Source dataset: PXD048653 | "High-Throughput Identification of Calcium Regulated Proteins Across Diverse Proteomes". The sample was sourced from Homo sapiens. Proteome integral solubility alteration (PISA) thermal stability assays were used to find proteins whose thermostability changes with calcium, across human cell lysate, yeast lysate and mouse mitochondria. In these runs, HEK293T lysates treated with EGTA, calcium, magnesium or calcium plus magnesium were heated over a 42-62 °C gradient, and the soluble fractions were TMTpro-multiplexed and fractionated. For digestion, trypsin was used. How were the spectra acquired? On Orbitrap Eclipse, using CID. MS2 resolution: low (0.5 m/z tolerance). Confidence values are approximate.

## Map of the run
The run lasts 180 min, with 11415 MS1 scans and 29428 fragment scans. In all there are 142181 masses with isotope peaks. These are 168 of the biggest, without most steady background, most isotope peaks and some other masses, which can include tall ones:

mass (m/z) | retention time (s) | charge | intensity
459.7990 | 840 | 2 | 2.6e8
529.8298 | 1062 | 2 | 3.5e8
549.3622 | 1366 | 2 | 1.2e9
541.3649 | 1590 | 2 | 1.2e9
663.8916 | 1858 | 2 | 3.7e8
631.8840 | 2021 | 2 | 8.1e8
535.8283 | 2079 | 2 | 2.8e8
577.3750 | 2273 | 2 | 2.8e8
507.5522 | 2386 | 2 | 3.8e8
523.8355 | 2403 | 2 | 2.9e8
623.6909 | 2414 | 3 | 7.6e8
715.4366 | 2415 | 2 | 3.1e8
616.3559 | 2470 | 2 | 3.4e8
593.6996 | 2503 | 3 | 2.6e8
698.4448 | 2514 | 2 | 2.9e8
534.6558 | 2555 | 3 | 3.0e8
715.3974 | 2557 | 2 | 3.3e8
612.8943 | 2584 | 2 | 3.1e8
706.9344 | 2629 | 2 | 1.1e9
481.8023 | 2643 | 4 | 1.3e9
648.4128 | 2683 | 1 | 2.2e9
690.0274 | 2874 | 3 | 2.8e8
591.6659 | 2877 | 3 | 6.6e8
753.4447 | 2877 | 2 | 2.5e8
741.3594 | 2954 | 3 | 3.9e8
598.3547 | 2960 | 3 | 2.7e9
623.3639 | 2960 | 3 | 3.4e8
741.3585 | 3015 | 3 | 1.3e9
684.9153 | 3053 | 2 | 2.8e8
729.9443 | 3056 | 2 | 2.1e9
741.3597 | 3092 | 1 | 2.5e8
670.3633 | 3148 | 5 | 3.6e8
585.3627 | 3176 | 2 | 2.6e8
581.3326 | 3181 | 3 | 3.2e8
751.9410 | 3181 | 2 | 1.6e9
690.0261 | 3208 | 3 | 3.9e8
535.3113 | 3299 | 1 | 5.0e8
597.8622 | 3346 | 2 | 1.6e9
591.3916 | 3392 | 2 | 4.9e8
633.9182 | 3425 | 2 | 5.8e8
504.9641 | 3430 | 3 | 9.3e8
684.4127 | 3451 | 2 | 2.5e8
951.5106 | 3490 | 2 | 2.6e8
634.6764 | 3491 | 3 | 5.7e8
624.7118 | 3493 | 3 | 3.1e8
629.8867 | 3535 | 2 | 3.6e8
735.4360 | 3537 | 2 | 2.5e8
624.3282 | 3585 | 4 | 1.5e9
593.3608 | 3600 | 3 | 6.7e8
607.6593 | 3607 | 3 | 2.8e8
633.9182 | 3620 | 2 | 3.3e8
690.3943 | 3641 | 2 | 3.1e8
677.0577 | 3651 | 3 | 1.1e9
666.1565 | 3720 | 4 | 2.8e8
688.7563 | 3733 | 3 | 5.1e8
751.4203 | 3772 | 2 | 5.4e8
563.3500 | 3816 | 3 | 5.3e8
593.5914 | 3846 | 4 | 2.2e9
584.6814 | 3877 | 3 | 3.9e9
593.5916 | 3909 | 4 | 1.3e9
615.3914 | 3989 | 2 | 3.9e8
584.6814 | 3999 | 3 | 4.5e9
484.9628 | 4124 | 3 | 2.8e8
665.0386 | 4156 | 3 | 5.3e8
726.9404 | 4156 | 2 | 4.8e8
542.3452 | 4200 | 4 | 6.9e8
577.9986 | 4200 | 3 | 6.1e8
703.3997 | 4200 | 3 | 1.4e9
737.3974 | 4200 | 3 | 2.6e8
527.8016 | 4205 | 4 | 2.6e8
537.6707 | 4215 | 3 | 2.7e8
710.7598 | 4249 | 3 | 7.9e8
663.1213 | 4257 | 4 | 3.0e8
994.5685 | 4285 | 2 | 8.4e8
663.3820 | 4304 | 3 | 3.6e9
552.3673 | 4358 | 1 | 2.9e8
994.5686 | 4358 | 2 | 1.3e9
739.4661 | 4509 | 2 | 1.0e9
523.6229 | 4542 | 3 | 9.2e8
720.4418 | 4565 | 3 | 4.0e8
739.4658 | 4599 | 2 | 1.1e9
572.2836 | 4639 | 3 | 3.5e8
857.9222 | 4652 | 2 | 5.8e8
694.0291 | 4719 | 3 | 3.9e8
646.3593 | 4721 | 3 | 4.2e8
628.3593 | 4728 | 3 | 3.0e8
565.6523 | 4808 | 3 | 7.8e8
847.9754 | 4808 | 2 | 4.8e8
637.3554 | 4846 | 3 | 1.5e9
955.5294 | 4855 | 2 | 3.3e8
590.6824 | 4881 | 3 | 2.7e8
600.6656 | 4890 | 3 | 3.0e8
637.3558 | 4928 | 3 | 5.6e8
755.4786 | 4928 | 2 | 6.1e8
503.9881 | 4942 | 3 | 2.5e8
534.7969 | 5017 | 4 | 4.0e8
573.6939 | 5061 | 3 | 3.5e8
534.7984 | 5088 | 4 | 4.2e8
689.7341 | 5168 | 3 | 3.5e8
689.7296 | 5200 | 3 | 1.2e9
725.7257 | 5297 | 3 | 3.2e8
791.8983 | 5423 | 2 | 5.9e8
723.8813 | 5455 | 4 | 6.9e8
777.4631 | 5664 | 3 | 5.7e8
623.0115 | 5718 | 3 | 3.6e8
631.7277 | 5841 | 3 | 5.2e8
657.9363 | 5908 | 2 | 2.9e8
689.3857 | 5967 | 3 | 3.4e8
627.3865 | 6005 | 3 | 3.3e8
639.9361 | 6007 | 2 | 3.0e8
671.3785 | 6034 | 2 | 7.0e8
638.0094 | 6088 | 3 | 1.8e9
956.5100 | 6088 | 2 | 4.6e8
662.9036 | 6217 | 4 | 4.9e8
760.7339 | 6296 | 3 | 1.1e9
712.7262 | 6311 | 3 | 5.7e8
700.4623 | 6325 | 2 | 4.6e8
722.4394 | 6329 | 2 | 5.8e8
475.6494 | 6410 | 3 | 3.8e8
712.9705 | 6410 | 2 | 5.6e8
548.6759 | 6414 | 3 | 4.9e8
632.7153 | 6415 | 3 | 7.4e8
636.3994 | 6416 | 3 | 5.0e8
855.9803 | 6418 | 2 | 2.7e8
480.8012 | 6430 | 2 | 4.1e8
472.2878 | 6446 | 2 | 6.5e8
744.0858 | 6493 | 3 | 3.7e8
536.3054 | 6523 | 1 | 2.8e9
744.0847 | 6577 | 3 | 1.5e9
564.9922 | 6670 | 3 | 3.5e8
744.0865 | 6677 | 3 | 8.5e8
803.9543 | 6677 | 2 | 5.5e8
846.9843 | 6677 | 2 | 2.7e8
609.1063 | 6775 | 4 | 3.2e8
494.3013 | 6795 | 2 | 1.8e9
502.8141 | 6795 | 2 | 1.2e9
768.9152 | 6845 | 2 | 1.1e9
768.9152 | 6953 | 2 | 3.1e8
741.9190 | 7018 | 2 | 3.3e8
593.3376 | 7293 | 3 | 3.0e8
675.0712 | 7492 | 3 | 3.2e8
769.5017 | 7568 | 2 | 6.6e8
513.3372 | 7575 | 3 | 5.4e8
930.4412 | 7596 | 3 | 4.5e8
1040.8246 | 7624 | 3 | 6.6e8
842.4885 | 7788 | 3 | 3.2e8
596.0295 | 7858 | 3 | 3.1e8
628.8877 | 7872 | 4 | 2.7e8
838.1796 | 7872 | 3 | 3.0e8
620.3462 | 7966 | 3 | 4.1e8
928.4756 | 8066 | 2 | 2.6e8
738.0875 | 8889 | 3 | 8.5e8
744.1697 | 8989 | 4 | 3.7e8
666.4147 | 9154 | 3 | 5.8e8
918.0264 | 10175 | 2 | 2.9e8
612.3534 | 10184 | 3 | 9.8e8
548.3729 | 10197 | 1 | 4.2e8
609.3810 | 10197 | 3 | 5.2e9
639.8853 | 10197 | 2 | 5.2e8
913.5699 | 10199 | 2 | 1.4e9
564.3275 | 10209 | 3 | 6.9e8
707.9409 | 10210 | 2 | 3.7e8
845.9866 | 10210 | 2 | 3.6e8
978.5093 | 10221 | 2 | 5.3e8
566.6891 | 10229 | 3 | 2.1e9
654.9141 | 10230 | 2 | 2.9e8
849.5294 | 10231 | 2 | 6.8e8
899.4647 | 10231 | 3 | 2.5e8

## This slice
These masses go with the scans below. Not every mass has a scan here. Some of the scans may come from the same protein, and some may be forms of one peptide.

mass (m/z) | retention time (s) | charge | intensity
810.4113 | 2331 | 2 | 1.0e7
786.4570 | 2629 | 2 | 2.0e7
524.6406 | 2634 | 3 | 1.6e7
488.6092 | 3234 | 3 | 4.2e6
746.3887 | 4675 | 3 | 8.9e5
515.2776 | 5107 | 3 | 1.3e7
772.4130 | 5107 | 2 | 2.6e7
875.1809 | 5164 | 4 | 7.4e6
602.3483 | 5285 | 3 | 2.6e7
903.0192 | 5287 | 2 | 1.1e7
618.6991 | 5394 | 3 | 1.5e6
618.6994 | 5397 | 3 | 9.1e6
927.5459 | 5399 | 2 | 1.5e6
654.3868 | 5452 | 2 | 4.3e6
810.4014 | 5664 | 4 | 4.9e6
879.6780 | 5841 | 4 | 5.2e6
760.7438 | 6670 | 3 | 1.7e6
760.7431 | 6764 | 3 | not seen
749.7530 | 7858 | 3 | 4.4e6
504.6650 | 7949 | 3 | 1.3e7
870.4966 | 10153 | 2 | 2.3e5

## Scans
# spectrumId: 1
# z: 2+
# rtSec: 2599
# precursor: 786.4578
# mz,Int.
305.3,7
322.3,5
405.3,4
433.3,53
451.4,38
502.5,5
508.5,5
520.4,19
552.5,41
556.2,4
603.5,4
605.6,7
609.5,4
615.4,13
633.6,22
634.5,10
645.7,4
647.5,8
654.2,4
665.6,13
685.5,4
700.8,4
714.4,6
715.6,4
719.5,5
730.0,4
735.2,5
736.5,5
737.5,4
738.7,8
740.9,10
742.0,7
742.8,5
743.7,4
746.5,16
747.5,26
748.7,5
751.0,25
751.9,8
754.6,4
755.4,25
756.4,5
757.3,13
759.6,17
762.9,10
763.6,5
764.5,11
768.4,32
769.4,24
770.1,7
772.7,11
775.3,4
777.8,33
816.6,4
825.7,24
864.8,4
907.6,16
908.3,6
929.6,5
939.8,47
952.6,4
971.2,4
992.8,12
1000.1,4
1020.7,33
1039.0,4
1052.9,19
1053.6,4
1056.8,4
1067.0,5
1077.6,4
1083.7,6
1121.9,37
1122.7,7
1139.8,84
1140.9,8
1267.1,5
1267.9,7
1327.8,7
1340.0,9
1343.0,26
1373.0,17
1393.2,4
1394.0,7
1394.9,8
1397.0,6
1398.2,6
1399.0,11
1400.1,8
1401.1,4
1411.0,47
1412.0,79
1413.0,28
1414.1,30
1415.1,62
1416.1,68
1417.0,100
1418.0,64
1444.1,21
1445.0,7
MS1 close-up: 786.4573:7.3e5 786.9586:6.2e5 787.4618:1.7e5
Assignment: (tmtpro)-QSLNC(cam)LTK(tmtpro) (99%)
Source protein: Glutathione S-transferase LANCL1 (LANCL1, O43813)
Peaks accounted for:
433.3 → b1
451.4 → y1
502.5 → b2-H2O
520.4 → b2
552.5 → y2
605.6 → a3
615.4 → b3-H2O
633.6 → b3
634.5 → b3 13C
647.5 → y3-H2O
665.6 → y3
719.5 → a4
747.5 → b4
748.7 → b4 13C
777.8 → p-H2O(2+)
825.7 → y4
907.6 → b5
939.8 → y5
1020.7 → b6
1052.9 → y6
1121.9 → b7
1139.8 → y7
1140.9 → y7 13C

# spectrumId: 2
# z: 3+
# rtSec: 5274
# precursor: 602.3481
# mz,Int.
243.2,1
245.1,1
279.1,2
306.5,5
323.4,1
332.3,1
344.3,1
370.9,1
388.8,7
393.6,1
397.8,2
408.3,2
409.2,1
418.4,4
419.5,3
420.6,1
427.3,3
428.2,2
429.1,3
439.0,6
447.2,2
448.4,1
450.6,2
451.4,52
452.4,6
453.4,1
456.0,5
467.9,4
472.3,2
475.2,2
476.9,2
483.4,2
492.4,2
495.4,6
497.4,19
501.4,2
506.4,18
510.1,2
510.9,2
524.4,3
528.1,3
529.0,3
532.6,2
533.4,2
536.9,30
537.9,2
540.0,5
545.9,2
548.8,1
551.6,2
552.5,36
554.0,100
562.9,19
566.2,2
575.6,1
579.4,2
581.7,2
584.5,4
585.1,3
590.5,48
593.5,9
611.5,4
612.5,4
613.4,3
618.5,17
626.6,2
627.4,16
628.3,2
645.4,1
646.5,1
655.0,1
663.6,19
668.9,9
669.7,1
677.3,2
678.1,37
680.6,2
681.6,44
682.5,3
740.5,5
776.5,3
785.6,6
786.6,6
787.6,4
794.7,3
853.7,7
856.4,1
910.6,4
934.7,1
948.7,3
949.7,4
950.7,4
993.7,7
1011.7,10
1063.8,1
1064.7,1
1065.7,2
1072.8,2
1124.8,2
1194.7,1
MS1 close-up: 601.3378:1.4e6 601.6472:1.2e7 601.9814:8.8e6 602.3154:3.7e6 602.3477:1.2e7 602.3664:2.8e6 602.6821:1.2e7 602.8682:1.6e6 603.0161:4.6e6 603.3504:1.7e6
Assignment: (tmtpro)-SSFNLGTIETK(tmtpro) (99%)
Source protein: Nuclear pore complex protein Nup153 (NUP153, P49790)
Peaks accounted for:
451.4 → y1
452.4 → y1 13C
456.0 → b6(2+)
497.4 → b7-H2O(2+)
506.4 → b7(2+)
533.4 → y7(2+)
552.5 → y2
554.0 → b8-H2O(2+)
562.9 → b8(2+)
590.5 → y8(2+)
618.5 → b9-H2O(2+)
627.4 → b9(2+)
663.6 → y3-H2O
668.9 → b10-H2O(2+)
678.1 → b10(2+)
681.6 → y3
682.5 → y3 13C
740.5 → b4
794.7 → y4
853.7 → b5
910.6 → b6
1011.7 → b7
1124.8 → b8

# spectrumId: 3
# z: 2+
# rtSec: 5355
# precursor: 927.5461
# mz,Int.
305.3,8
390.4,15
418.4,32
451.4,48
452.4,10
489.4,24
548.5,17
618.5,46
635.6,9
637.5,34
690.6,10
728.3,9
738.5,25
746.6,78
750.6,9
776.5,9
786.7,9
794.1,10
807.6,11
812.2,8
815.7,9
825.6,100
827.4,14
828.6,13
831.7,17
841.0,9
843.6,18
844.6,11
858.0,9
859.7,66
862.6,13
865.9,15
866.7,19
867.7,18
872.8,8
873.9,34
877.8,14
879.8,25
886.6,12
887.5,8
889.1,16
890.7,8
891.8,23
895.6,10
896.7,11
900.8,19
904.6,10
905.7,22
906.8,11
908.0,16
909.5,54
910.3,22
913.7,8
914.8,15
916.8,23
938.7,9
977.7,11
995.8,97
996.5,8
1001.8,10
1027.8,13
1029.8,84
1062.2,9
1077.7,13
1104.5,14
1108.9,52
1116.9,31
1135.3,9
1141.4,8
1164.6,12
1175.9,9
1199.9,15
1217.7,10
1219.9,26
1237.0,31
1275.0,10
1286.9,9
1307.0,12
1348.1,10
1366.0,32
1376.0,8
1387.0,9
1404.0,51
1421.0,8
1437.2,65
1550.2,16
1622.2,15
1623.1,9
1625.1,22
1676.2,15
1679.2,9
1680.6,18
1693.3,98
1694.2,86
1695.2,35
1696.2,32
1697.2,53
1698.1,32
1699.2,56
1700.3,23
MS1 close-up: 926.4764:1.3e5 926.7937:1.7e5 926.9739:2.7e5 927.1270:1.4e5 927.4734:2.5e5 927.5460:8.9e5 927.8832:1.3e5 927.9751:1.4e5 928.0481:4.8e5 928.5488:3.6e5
Assignment: (tmtpro)-LAEQLGLSTGEK(tmtpro) (99%)
Source protein: Eukaryotic translation initiation factor 3 subunit G (EIF3G, O75821)
Peaks accounted for:
390.4 → a1
418.4 → b1
451.4 → y1
452.4 → y1 13C
489.4 → b2
618.5 → b3
637.5 → y3
738.5 → y4
746.6 → b4
807.6 → y5-H2O
825.6 → y5
831.7 → a5
859.7 → b5
916.8 → b6
938.7 → y6
977.7 → y7-H2O
995.8 → y7
1029.8 → b7
1108.9 → y8
1116.9 → b8
1199.9 → b9-H2O
1217.7 → b9
1219.9 → y9-NH3
1237.0 → y9
1275.0 → b10
1366.0 → y10
1387.0 → b11-NH3
1404.0 → b11
1437.2 → y11

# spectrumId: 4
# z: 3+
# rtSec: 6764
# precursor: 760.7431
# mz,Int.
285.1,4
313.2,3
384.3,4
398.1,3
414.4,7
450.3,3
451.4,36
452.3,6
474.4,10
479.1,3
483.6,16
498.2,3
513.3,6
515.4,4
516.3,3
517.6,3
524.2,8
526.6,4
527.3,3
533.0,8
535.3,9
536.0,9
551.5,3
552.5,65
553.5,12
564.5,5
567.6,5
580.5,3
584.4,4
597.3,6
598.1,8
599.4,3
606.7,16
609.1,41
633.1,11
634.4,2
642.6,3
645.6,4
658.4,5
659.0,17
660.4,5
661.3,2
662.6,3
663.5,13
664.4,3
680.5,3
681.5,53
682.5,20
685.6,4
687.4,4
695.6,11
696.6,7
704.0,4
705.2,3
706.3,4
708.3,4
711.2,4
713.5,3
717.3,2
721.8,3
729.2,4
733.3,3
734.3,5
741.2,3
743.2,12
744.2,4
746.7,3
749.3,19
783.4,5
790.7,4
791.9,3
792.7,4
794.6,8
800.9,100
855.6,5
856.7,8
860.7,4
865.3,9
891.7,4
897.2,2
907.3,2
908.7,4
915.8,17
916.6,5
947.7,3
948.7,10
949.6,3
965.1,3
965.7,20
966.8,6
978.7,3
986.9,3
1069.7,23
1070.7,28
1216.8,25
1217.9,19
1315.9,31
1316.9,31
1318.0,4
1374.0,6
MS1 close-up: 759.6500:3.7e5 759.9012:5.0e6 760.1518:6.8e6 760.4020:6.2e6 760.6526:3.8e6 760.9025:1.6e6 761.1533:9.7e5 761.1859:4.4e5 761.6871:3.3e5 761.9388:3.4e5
Assignment: (ac)-GAAAAEADRTLFVGNLETK(tmtpro) (99%)
Source protein: RNA-binding protein 7 (RBM7, Q9Y580)
Peaks accounted for:
313.2 → b4
384.3 → b5
451.4 → y1
452.3 → y1 13C
483.6 → y6(2+)
513.3 → b6
535.3 → b11(2+)
552.5 → y2
553.5 → y2 13C
584.4 → b7
606.7 → y8(2+)
609.1 → b12(2+)
681.5 → y3
682.5 → y3 13C
794.6 → y4
800.9 → b16(2+)
855.6 → b9
865.3 → b17(2+)
908.7 → y5
915.8 → b18(2+)
947.7 → y6-H2O
948.7 → y6-NH3
949.6 → y6-NH3 13C
965.7 → y6
966.8 → y6 13C
1069.7 → b11
1216.8 → b12
1217.9 → b12 13C
1315.9 → b13
1316.9 → b13 13C

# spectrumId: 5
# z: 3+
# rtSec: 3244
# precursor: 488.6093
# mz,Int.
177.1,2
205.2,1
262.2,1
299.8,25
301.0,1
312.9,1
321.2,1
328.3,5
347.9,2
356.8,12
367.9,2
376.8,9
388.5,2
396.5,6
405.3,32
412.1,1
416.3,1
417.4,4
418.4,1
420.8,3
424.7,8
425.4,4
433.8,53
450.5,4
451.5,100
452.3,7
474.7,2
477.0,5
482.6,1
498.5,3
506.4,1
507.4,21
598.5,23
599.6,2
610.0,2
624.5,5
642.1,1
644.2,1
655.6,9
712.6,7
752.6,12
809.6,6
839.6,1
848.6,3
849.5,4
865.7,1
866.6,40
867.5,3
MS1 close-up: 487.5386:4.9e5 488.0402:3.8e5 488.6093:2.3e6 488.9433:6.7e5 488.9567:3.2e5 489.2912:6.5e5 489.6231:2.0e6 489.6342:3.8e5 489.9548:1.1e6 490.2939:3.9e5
Assignment: (tmtpro)-FGDQGGFK(tmtpro) (99%)
Source protein: Nuclear pore complex protein Nup153 (NUP153, P49790)
Peaks accounted for:
299.8 → y2(2+)
328.3 → y3(2+)
356.8 → y4(2+)
376.8 → b4(2+)
396.5 → b5-H2O(2+)
405.3 → b5(2+)
420.8 → y5(2+)
433.8 → b6(2+)
451.5 → y1
598.5 → y2
599.6 → y2 13C
624.5 → b3
655.6 → y3
712.6 → y4
752.6 → b4
809.6 → b5
848.6 → b6-H2O
849.5 → b6-NH3
866.6 → b6
867.5 → b6 13C

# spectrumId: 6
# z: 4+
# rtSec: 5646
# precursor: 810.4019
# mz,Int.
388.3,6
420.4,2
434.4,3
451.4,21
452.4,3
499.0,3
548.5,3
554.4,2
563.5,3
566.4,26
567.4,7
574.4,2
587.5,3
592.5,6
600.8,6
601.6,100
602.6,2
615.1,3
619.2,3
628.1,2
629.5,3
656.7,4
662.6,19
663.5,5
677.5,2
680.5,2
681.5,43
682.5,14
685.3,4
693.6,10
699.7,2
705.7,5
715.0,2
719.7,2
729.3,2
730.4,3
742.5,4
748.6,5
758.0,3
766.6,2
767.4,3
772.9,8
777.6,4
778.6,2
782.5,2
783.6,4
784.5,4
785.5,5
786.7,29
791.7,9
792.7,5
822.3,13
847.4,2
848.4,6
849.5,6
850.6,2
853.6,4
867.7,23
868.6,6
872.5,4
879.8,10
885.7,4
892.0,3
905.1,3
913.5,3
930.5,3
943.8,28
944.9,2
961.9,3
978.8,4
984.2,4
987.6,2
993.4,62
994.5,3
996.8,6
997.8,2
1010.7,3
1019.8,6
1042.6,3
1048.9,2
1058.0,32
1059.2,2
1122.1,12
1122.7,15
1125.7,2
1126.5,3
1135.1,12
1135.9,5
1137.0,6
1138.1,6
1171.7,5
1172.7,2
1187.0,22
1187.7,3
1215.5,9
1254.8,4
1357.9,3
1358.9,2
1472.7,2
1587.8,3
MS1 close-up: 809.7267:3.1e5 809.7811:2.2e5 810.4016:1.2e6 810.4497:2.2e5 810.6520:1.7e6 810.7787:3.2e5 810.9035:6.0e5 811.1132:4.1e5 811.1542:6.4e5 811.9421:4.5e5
Assignment: (tmtpro)-DFDSK(tmtpro)PSWADQVEEEGEDDK(tmtpro) (99%)
Source protein: Eukaryotic translation initiation factor 3 subunit G (EIF3G, O75821)
Peaks accounted for:
420.4 → b1
451.4 → y1
452.4 → y1 13C
566.4 → y2
601.6 → b5(2+)
681.5 → y3
693.6 → b7(2+)
786.7 → b8(2+)
822.3 → b9(2+)
867.7 → y5
868.6 → y5 13C
879.8 → b10(2+)
943.8 → b11(2+)
993.4 → b12(2+)
1058.0 → b13(2+)
1122.1 → b14(2+)
1125.7 → y7
1187.0 → b15(2+)
1215.5 → b16(2+)
1254.8 → y8

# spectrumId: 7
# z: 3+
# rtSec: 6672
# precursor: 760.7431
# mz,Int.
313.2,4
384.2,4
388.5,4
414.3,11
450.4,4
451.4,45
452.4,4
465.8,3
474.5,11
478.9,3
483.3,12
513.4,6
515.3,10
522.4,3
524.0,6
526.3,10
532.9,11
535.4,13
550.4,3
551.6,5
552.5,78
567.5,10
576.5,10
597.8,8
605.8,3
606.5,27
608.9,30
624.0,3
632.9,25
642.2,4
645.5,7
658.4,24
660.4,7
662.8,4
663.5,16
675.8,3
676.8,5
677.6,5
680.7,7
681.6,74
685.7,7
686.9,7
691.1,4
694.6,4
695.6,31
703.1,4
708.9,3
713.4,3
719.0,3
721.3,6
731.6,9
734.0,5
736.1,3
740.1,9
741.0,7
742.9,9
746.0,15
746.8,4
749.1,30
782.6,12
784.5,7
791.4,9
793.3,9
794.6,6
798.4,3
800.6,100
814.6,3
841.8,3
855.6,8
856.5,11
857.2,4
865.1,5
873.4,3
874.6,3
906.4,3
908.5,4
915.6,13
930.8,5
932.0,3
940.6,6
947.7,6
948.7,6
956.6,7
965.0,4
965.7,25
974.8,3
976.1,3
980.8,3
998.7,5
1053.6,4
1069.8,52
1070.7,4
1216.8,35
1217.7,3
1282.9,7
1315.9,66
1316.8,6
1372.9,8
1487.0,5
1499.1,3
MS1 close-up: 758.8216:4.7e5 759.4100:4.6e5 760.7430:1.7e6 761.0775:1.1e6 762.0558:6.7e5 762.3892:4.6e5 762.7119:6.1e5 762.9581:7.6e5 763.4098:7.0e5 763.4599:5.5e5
Same precursor as scan 4, but 2 min earlier. Recurring here: scan 4's b18(2+), y1, y2, y3, y4, y6, y6(2+) and y8(2+).
Assignment: (ac)-GAAAAEADRTLFVGNLETK(tmtpro) (99%)
Source protein: RNA-binding protein 7 (RBM7, Q9Y580)
Peaks accounted for:
313.2 → b4
384.2 → b5
451.4 → y1
452.4 → y1 13C
478.9 → b10(2+)
483.3 → y6(2+)
513.4 → b6
526.3 → b11-H2O(2+)
532.9 → y7(2+)
535.4 → b11(2+) or y2-NH3
552.5 → y2
606.5 → y8(2+)
608.9 → b12(2+)
658.4 → b13(2+)
681.6 → y3
782.6 → y11-H2O(2+)
791.4 → y11(2+) or b16-H2O(2+)
794.6 → y4
800.6 → b16(2+)
855.6 → b9
865.1 → b17(2+)
915.6 → b18(2+)
947.7 → y6-H2O
956.6 → b10
965.7 → y6
1069.8 → b11
1070.7 → b11 13C
1216.8 → b12
1217.7 → b12 13C
1315.9 → b13
1316.8 → b13 13C
1372.9 → b14
1487.0 → b15

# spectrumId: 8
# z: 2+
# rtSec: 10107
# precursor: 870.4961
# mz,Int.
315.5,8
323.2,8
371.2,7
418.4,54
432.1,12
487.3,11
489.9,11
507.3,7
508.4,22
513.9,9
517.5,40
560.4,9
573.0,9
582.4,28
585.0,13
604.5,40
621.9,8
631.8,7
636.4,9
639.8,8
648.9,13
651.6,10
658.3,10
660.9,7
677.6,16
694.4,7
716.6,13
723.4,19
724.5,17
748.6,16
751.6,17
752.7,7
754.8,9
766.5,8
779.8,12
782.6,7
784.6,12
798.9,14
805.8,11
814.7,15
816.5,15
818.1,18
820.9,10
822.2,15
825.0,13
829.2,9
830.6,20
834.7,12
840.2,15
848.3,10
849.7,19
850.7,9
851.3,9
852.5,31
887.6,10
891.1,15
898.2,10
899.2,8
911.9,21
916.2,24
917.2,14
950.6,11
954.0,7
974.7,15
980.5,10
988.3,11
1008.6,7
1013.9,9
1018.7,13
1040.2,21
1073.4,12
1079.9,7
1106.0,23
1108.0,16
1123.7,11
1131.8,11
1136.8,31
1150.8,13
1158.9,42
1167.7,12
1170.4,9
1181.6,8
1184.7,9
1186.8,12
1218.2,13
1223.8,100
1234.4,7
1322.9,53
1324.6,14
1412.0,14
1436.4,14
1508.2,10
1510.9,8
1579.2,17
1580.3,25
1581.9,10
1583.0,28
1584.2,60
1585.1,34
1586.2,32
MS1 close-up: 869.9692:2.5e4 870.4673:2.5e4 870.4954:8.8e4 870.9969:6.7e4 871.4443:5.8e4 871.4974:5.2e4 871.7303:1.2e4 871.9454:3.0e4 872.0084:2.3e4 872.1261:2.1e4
Assignment: (tmtpro)-LVSPLC(cam)LAPYFR (98%)
Source protein: Fanconi anemia group D2 protein (FANCD2, Q9BXW9)
Peaks accounted for:
418.4 → b1
517.5 → b2
582.4 → y4
604.5 → b3
766.5 → y6
814.7 → b5
974.7 → b6
1136.8 → y9
1158.9 → b8
1223.8 → y10
1322.9 → y11

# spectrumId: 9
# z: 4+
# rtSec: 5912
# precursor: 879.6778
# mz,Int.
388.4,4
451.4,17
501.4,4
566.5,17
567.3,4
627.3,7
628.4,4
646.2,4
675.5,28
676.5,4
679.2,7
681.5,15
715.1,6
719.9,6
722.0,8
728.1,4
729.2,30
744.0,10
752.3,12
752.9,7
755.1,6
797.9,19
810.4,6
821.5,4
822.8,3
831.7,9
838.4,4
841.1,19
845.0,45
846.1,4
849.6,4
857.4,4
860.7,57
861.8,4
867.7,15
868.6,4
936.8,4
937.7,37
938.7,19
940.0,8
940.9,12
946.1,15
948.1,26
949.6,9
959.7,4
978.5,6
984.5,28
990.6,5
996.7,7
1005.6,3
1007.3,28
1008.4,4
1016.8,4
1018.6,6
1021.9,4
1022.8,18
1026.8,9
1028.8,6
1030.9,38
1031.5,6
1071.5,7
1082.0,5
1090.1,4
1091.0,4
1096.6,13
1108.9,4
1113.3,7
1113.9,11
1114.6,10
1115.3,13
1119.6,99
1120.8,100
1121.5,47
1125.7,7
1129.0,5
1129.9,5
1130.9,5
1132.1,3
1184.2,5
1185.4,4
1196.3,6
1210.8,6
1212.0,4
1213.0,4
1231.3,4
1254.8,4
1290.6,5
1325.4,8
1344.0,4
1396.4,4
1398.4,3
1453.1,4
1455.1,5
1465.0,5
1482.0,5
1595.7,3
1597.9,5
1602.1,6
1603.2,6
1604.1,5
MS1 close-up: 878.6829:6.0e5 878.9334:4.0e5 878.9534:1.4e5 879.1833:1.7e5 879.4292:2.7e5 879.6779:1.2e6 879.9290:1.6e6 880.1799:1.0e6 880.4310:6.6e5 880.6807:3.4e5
Against scan 6, this peptide measures about 277.10 Da heavier. Recurring here: that scan's y1, y2, y3, y5 and y7. Shifted by that mass, divided by the ion's charge: that scan's b13(2+) to 1196.3 (b16(2+) here), b15(2+) to 1325.4 (b18(2+) here).
Assignment: (tmtpro)-PTGDFDSK(tmtpro)PSWADQVEEEGEDDK(tmtpro) plus a sodium ion in place of a proton (+21.982 Da), site not determined (90%)
Source protein: Eukaryotic translation initiation factor 3 subunit G (EIF3G, O75821)
Peaks accounted for:
451.4 → y1
566.5 → y2
567.3 → y2 13C
675.5 → b4
676.5 → b4 13C
681.5 → y3
729.2 → b8(2+)
831.7 → y16(3+)
845.0 → y12(2+)
849.6 → y5-H2O
860.7 → y17(3+)
867.7 → y5
868.6 → y5 13C
937.7 → b6
948.1 → y19(3+)
949.6 → b12(2+)
1007.3 → b13(2+)
1030.9 → y15(2+)
1120.8 → b15(2+)
1125.7 → y7
1196.3 → b16(2+)
1325.4 → b18(2+)

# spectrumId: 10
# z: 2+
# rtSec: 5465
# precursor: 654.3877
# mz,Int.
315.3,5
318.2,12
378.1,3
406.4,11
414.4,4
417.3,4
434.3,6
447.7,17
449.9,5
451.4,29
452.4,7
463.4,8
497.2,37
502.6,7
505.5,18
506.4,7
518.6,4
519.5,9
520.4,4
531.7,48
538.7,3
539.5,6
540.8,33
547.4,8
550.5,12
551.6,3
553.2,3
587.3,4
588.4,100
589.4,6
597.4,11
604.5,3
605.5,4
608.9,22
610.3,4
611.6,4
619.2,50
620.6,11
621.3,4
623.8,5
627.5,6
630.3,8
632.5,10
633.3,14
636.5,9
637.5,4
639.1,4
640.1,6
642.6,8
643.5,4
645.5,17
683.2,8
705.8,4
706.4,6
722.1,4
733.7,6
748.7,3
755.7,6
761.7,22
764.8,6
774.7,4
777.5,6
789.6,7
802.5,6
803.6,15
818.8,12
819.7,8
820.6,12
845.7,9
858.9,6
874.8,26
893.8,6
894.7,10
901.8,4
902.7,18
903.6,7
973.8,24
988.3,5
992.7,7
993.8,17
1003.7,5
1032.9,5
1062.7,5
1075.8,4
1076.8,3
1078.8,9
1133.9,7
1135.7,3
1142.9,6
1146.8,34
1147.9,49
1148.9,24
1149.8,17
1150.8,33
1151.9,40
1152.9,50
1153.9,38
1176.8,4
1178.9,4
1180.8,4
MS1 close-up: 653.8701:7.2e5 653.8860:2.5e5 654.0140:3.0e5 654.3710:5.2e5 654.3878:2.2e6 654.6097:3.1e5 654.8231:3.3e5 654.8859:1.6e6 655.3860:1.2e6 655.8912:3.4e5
Assignment: (tmtpro)-TLELLVC(cam)R (45%); else something unlisted (55%)
Source protein: Fanconi anemia group D2 protein (FANCD2, Q9BXW9), if the peptide is right
Peaks accounted for:
406.4 → b1
434.3 → y3
519.5 → b2
520.4 → b2 13C
547.4 → y4
620.6 → a3
645.5 → p-H2O(2+)
761.7 → b4
789.6 → y6
874.8 → b5
902.7 → y7
903.6 → y7 13C
973.8 → b6
1133.9 → b7

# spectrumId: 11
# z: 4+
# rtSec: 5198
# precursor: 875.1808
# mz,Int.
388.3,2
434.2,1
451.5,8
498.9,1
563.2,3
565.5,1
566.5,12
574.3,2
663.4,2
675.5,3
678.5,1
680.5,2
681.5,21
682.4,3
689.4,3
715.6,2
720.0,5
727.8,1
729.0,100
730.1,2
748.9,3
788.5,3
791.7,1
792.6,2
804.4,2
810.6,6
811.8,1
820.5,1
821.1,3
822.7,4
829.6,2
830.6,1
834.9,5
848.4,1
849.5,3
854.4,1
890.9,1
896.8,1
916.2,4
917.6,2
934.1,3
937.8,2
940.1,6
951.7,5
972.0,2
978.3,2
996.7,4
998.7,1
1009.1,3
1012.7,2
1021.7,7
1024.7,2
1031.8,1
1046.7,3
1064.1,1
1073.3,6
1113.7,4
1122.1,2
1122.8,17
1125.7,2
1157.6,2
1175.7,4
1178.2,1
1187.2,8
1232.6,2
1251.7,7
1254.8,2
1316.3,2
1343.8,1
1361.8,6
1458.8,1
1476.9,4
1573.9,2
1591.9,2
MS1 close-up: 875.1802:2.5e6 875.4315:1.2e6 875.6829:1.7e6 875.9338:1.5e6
Compared with scan 9, the neutral mass is about 17.99 Da lighter. Recurring here: scan 9's b4, b8(2+), y1, y2, y3 and y7. Moved by the same mass, divided by the ion's charge: scan 9's b16(2+) to 1187.2, b18(2+) to 1316.3, y15(2+) to 1021.7.
Assignment: (tmtpro)-PTGDFDSK(tmtpro)PSW(kyn)ADQVEEEGEDDK(tmtpro) (90%)
Source protein: Eukaryotic translation initiation factor 3 subunit G (EIF3G, O75821)
Peaks accounted for:
451.5 → y1
566.5 → y2
675.5 → b4
681.5 → y3
682.4 → y3 13C
729.0 → b8(2+)
792.6 → y4-H2O
810.6 → y4
811.8 → y4 13C
821.1 → b10(2+)
822.7 → b5
849.5 → y5-H2O
916.2 → b11(2+)
951.7 → b12(2+)
1009.1 → b13(2+)
1012.7 → y15-H2O(2+)
1021.7 → y15(2+)
1073.3 → b14(2+)
1122.8 → b15(2+)
1125.7 → y7
1187.2 → b16(2+)
1251.7 → b17(2+)
1254.8 → y8
1316.3 → b18(2+)

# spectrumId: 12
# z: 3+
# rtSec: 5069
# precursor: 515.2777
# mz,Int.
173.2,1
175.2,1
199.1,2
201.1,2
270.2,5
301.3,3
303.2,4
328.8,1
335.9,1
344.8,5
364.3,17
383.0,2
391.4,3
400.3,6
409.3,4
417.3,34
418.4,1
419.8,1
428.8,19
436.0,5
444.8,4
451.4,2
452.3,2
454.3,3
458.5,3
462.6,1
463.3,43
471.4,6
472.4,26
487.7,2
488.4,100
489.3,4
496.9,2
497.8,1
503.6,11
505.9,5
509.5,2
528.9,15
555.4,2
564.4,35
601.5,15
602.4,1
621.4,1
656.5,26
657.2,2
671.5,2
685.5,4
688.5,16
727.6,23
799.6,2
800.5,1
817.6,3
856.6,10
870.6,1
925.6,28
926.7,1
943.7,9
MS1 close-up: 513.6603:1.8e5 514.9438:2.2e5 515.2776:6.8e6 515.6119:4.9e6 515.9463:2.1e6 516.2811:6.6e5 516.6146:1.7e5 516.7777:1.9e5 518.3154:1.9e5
Assignment: (tmtpro)-FGFAESIANQR (99%)
Source protein: Exosome complex component RRP45 (EXOSC9, Q06265)
Peaks accounted for:
301.3 → y5(2+)
303.2 → y2
344.8 → y6(2+)
364.3 → b4(2+)
409.3 → y7(2+)
417.3 → y3
418.4 → y3 13C
428.8 → b5(2+)
436.0 → y8-H2O(2+)
444.8 → y8(2+)
463.3 → b6-H2O(2+)
471.4 → y4-NH3
472.4 → b6(2+)
488.4 → y4
489.3 → y4 13C
528.9 → b7(2+)
555.4 → b8-H2O(2+)
564.4 → b8(2+)
601.5 → y5
602.4 → y5 13C
656.5 → b3
685.5 → b10(2+)
688.5 → y6
727.6 → b4
799.6 → y7-H2O
800.5 → y7-H2O 13C
817.6 → y7
856.6 → b5
925.6 → b6-H2O
926.7 → b6-H2O 13C
943.7 → b6

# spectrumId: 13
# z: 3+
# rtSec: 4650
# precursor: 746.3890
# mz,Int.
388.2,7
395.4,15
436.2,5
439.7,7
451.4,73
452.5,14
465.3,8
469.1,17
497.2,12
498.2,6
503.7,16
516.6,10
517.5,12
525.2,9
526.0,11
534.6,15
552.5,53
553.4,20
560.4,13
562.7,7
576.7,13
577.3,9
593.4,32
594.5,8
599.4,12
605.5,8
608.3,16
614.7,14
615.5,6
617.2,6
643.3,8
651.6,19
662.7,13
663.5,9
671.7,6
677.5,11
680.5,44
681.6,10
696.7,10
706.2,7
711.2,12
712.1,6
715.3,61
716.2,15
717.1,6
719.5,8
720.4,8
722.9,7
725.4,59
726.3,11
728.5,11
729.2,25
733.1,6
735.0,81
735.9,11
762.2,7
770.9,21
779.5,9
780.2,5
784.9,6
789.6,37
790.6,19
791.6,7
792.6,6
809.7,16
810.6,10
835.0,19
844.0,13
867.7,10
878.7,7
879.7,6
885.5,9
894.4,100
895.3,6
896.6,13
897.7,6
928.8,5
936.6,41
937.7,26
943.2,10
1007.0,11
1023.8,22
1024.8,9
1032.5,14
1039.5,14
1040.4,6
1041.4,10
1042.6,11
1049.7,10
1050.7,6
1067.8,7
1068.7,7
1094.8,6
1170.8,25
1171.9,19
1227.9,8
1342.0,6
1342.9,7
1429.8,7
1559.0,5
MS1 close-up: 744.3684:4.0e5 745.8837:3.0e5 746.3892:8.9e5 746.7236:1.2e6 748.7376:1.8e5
Assignment: (tmtpro)-C(cam)QPVFSFGNSEQTK(tmtpro) (99%)
Source protein: Nuclear pore complex protein Nup153 (NUP153, P49790)
Peaks accounted for:
451.4 → y1
452.5 → y1 13C
465.3 → b1
534.6 → y7(2+)
552.5 → y2
553.4 → y2 13C
593.4 → b2
594.5 → b2 13C
605.5 → b8-H2O(2+)
614.7 → b8(2+)
651.6 → y9(2+)
680.5 → y3
681.6 → y3 13C
715.3 → b10(2+)
779.5 → b11(2+)
789.6 → b4
790.6 → b4 13C
809.7 → y4
810.6 → y4 13C
894.4 → b13(2+)
896.6 → y5
897.7 → y5 13C
936.6 → b5
937.7 → b5 13C
1023.8 → b6
1024.8 → b6 13C
1049.7 → y7-H2O
1067.8 → y7
1170.8 → b7
1171.9 → b7 13C
1227.9 → b8

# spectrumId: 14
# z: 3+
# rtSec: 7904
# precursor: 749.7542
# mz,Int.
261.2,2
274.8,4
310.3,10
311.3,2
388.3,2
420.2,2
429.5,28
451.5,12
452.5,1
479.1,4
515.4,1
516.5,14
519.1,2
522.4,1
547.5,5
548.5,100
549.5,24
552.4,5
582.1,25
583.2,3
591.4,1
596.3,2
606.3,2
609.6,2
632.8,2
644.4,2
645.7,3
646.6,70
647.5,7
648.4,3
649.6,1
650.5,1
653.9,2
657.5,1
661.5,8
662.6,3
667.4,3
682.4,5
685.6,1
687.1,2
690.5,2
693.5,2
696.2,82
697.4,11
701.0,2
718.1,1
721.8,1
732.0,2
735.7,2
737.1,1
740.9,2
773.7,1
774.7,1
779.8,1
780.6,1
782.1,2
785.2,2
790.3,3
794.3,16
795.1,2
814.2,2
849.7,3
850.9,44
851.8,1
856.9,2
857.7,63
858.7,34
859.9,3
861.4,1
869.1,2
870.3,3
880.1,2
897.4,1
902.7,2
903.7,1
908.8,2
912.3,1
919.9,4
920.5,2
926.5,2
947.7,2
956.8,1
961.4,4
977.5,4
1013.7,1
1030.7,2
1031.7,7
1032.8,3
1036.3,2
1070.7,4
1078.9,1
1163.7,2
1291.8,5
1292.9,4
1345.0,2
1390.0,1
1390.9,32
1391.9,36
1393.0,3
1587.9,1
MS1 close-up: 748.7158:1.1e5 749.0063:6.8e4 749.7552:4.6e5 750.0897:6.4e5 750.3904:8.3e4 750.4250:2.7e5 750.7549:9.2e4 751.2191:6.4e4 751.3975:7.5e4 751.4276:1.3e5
Assignment: (tmtpro)-PLEEEEMEVPVLPK(tmtpro) (99%)
Source protein: Nuclear pore complex protein Nup153 (NUP153, P49790)
Peaks accounted for:
274.8 → y2(2+)
429.5 → y5(2+)
451.5 → y1
452.5 → y1 13C
479.1 → y6(2+)
516.5 → b6(2+)
548.5 → y2
549.5 → y2 13C
582.1 → b7(2+)
644.4 → b3
646.6 → b8(2+)
661.5 → y3
662.6 → y3 13C
687.1 → b9-H2O(2+)
696.2 → b9(2+)
794.3 → b11(2+)
850.9 → b12(2+)
857.7 → y5
858.7 → y5 13C
1031.7 → b6
1032.8 → b6 13C
1291.8 → b8
1292.9 → b8 13C
1390.9 → b9

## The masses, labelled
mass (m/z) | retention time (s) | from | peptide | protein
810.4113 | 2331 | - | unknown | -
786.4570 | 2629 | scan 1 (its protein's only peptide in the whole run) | (tmtpro)-QSLNC(cam)LTK(tmtpro) | LANCL1 (rests on one peptide)
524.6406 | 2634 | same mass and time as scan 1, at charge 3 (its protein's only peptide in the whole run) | (tmtpro)-QSLNC(cam)LTK(tmtpro) | LANCL1 (rests on one peptide)
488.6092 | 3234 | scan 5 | (tmtpro)-FGDQGGFK(tmtpro) | NUP153
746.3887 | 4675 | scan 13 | (tmtpro)-C(cam)QPVFSFGNSEQTK(tmtpro) | NUP153
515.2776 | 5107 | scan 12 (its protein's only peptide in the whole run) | (tmtpro)-FGFAESIANQR | EXOSC9 (rests on one peptide)
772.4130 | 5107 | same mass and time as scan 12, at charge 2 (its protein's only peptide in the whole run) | (tmtpro)-FGFAESIANQR | EXOSC9 (rests on one peptide)
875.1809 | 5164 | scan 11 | (tmtpro)-PTGDFDSK(tmtpro)PSW(kyn)ADQVEEEGEDDK(tmtpro) | EIF3G
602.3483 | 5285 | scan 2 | (tmtpro)-SSFNLGTIETK(tmtpro) | NUP153
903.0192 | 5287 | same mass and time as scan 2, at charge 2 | (tmtpro)-SSFNLGTIETK(tmtpro) | NUP153
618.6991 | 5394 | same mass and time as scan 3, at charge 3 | (tmtpro)-LAEQLGLSTGEK(tmtpro) | EIF3G
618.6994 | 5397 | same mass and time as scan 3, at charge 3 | (tmtpro)-LAEQLGLSTGEK(tmtpro) | EIF3G
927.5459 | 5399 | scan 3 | (tmtpro)-LAEQLGLSTGEK(tmtpro) | EIF3G
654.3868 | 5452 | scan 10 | (tmtpro)-TLELLVC(cam)R (only a guess) | FANCD2, if the peptide is right
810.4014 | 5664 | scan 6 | (tmtpro)-DFDSK(tmtpro)PSWADQVEEEGEDDK(tmtpro) | EIF3G
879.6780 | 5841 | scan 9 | (tmtpro)-PTGDFDSK(tmtpro)PSWADQVEEEGEDDK(tmtpro) and a sodium ion in place of a proton (+21.982 Da), position not fixed by the fragments | EIF3G
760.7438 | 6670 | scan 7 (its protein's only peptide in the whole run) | (ac)-GAAAAEADRTLFVGNLETK(tmtpro) | RBM7 (rests on one peptide)
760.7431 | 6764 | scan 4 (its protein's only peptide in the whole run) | (ac)-GAAAAEADRTLFVGNLETK(tmtpro) | RBM7 (rests on one peptide)
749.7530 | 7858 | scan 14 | (tmtpro)-PLEEEEMEVPVLPK(tmtpro) | NUP153
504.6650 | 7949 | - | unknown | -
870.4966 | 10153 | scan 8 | (tmtpro)-LVSPLC(cam)LAPYFR | FANCD2

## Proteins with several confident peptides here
- Scans 2, 5, 13 and 14: 4 peptides of Nuclear pore complex protein Nup153 (NUP153, P49790). These scans cover residues 461-474, 926-933, 1046-1056 and 1129-1142 of its 1475 residues.
- Scans 3, 6, 9 and 11: 3 peptides of Eukaryotic translation initiation factor 3 subunit G (EIF3G, O75821). These scans cover residues 2-24 and 182-193 of its 320 residues.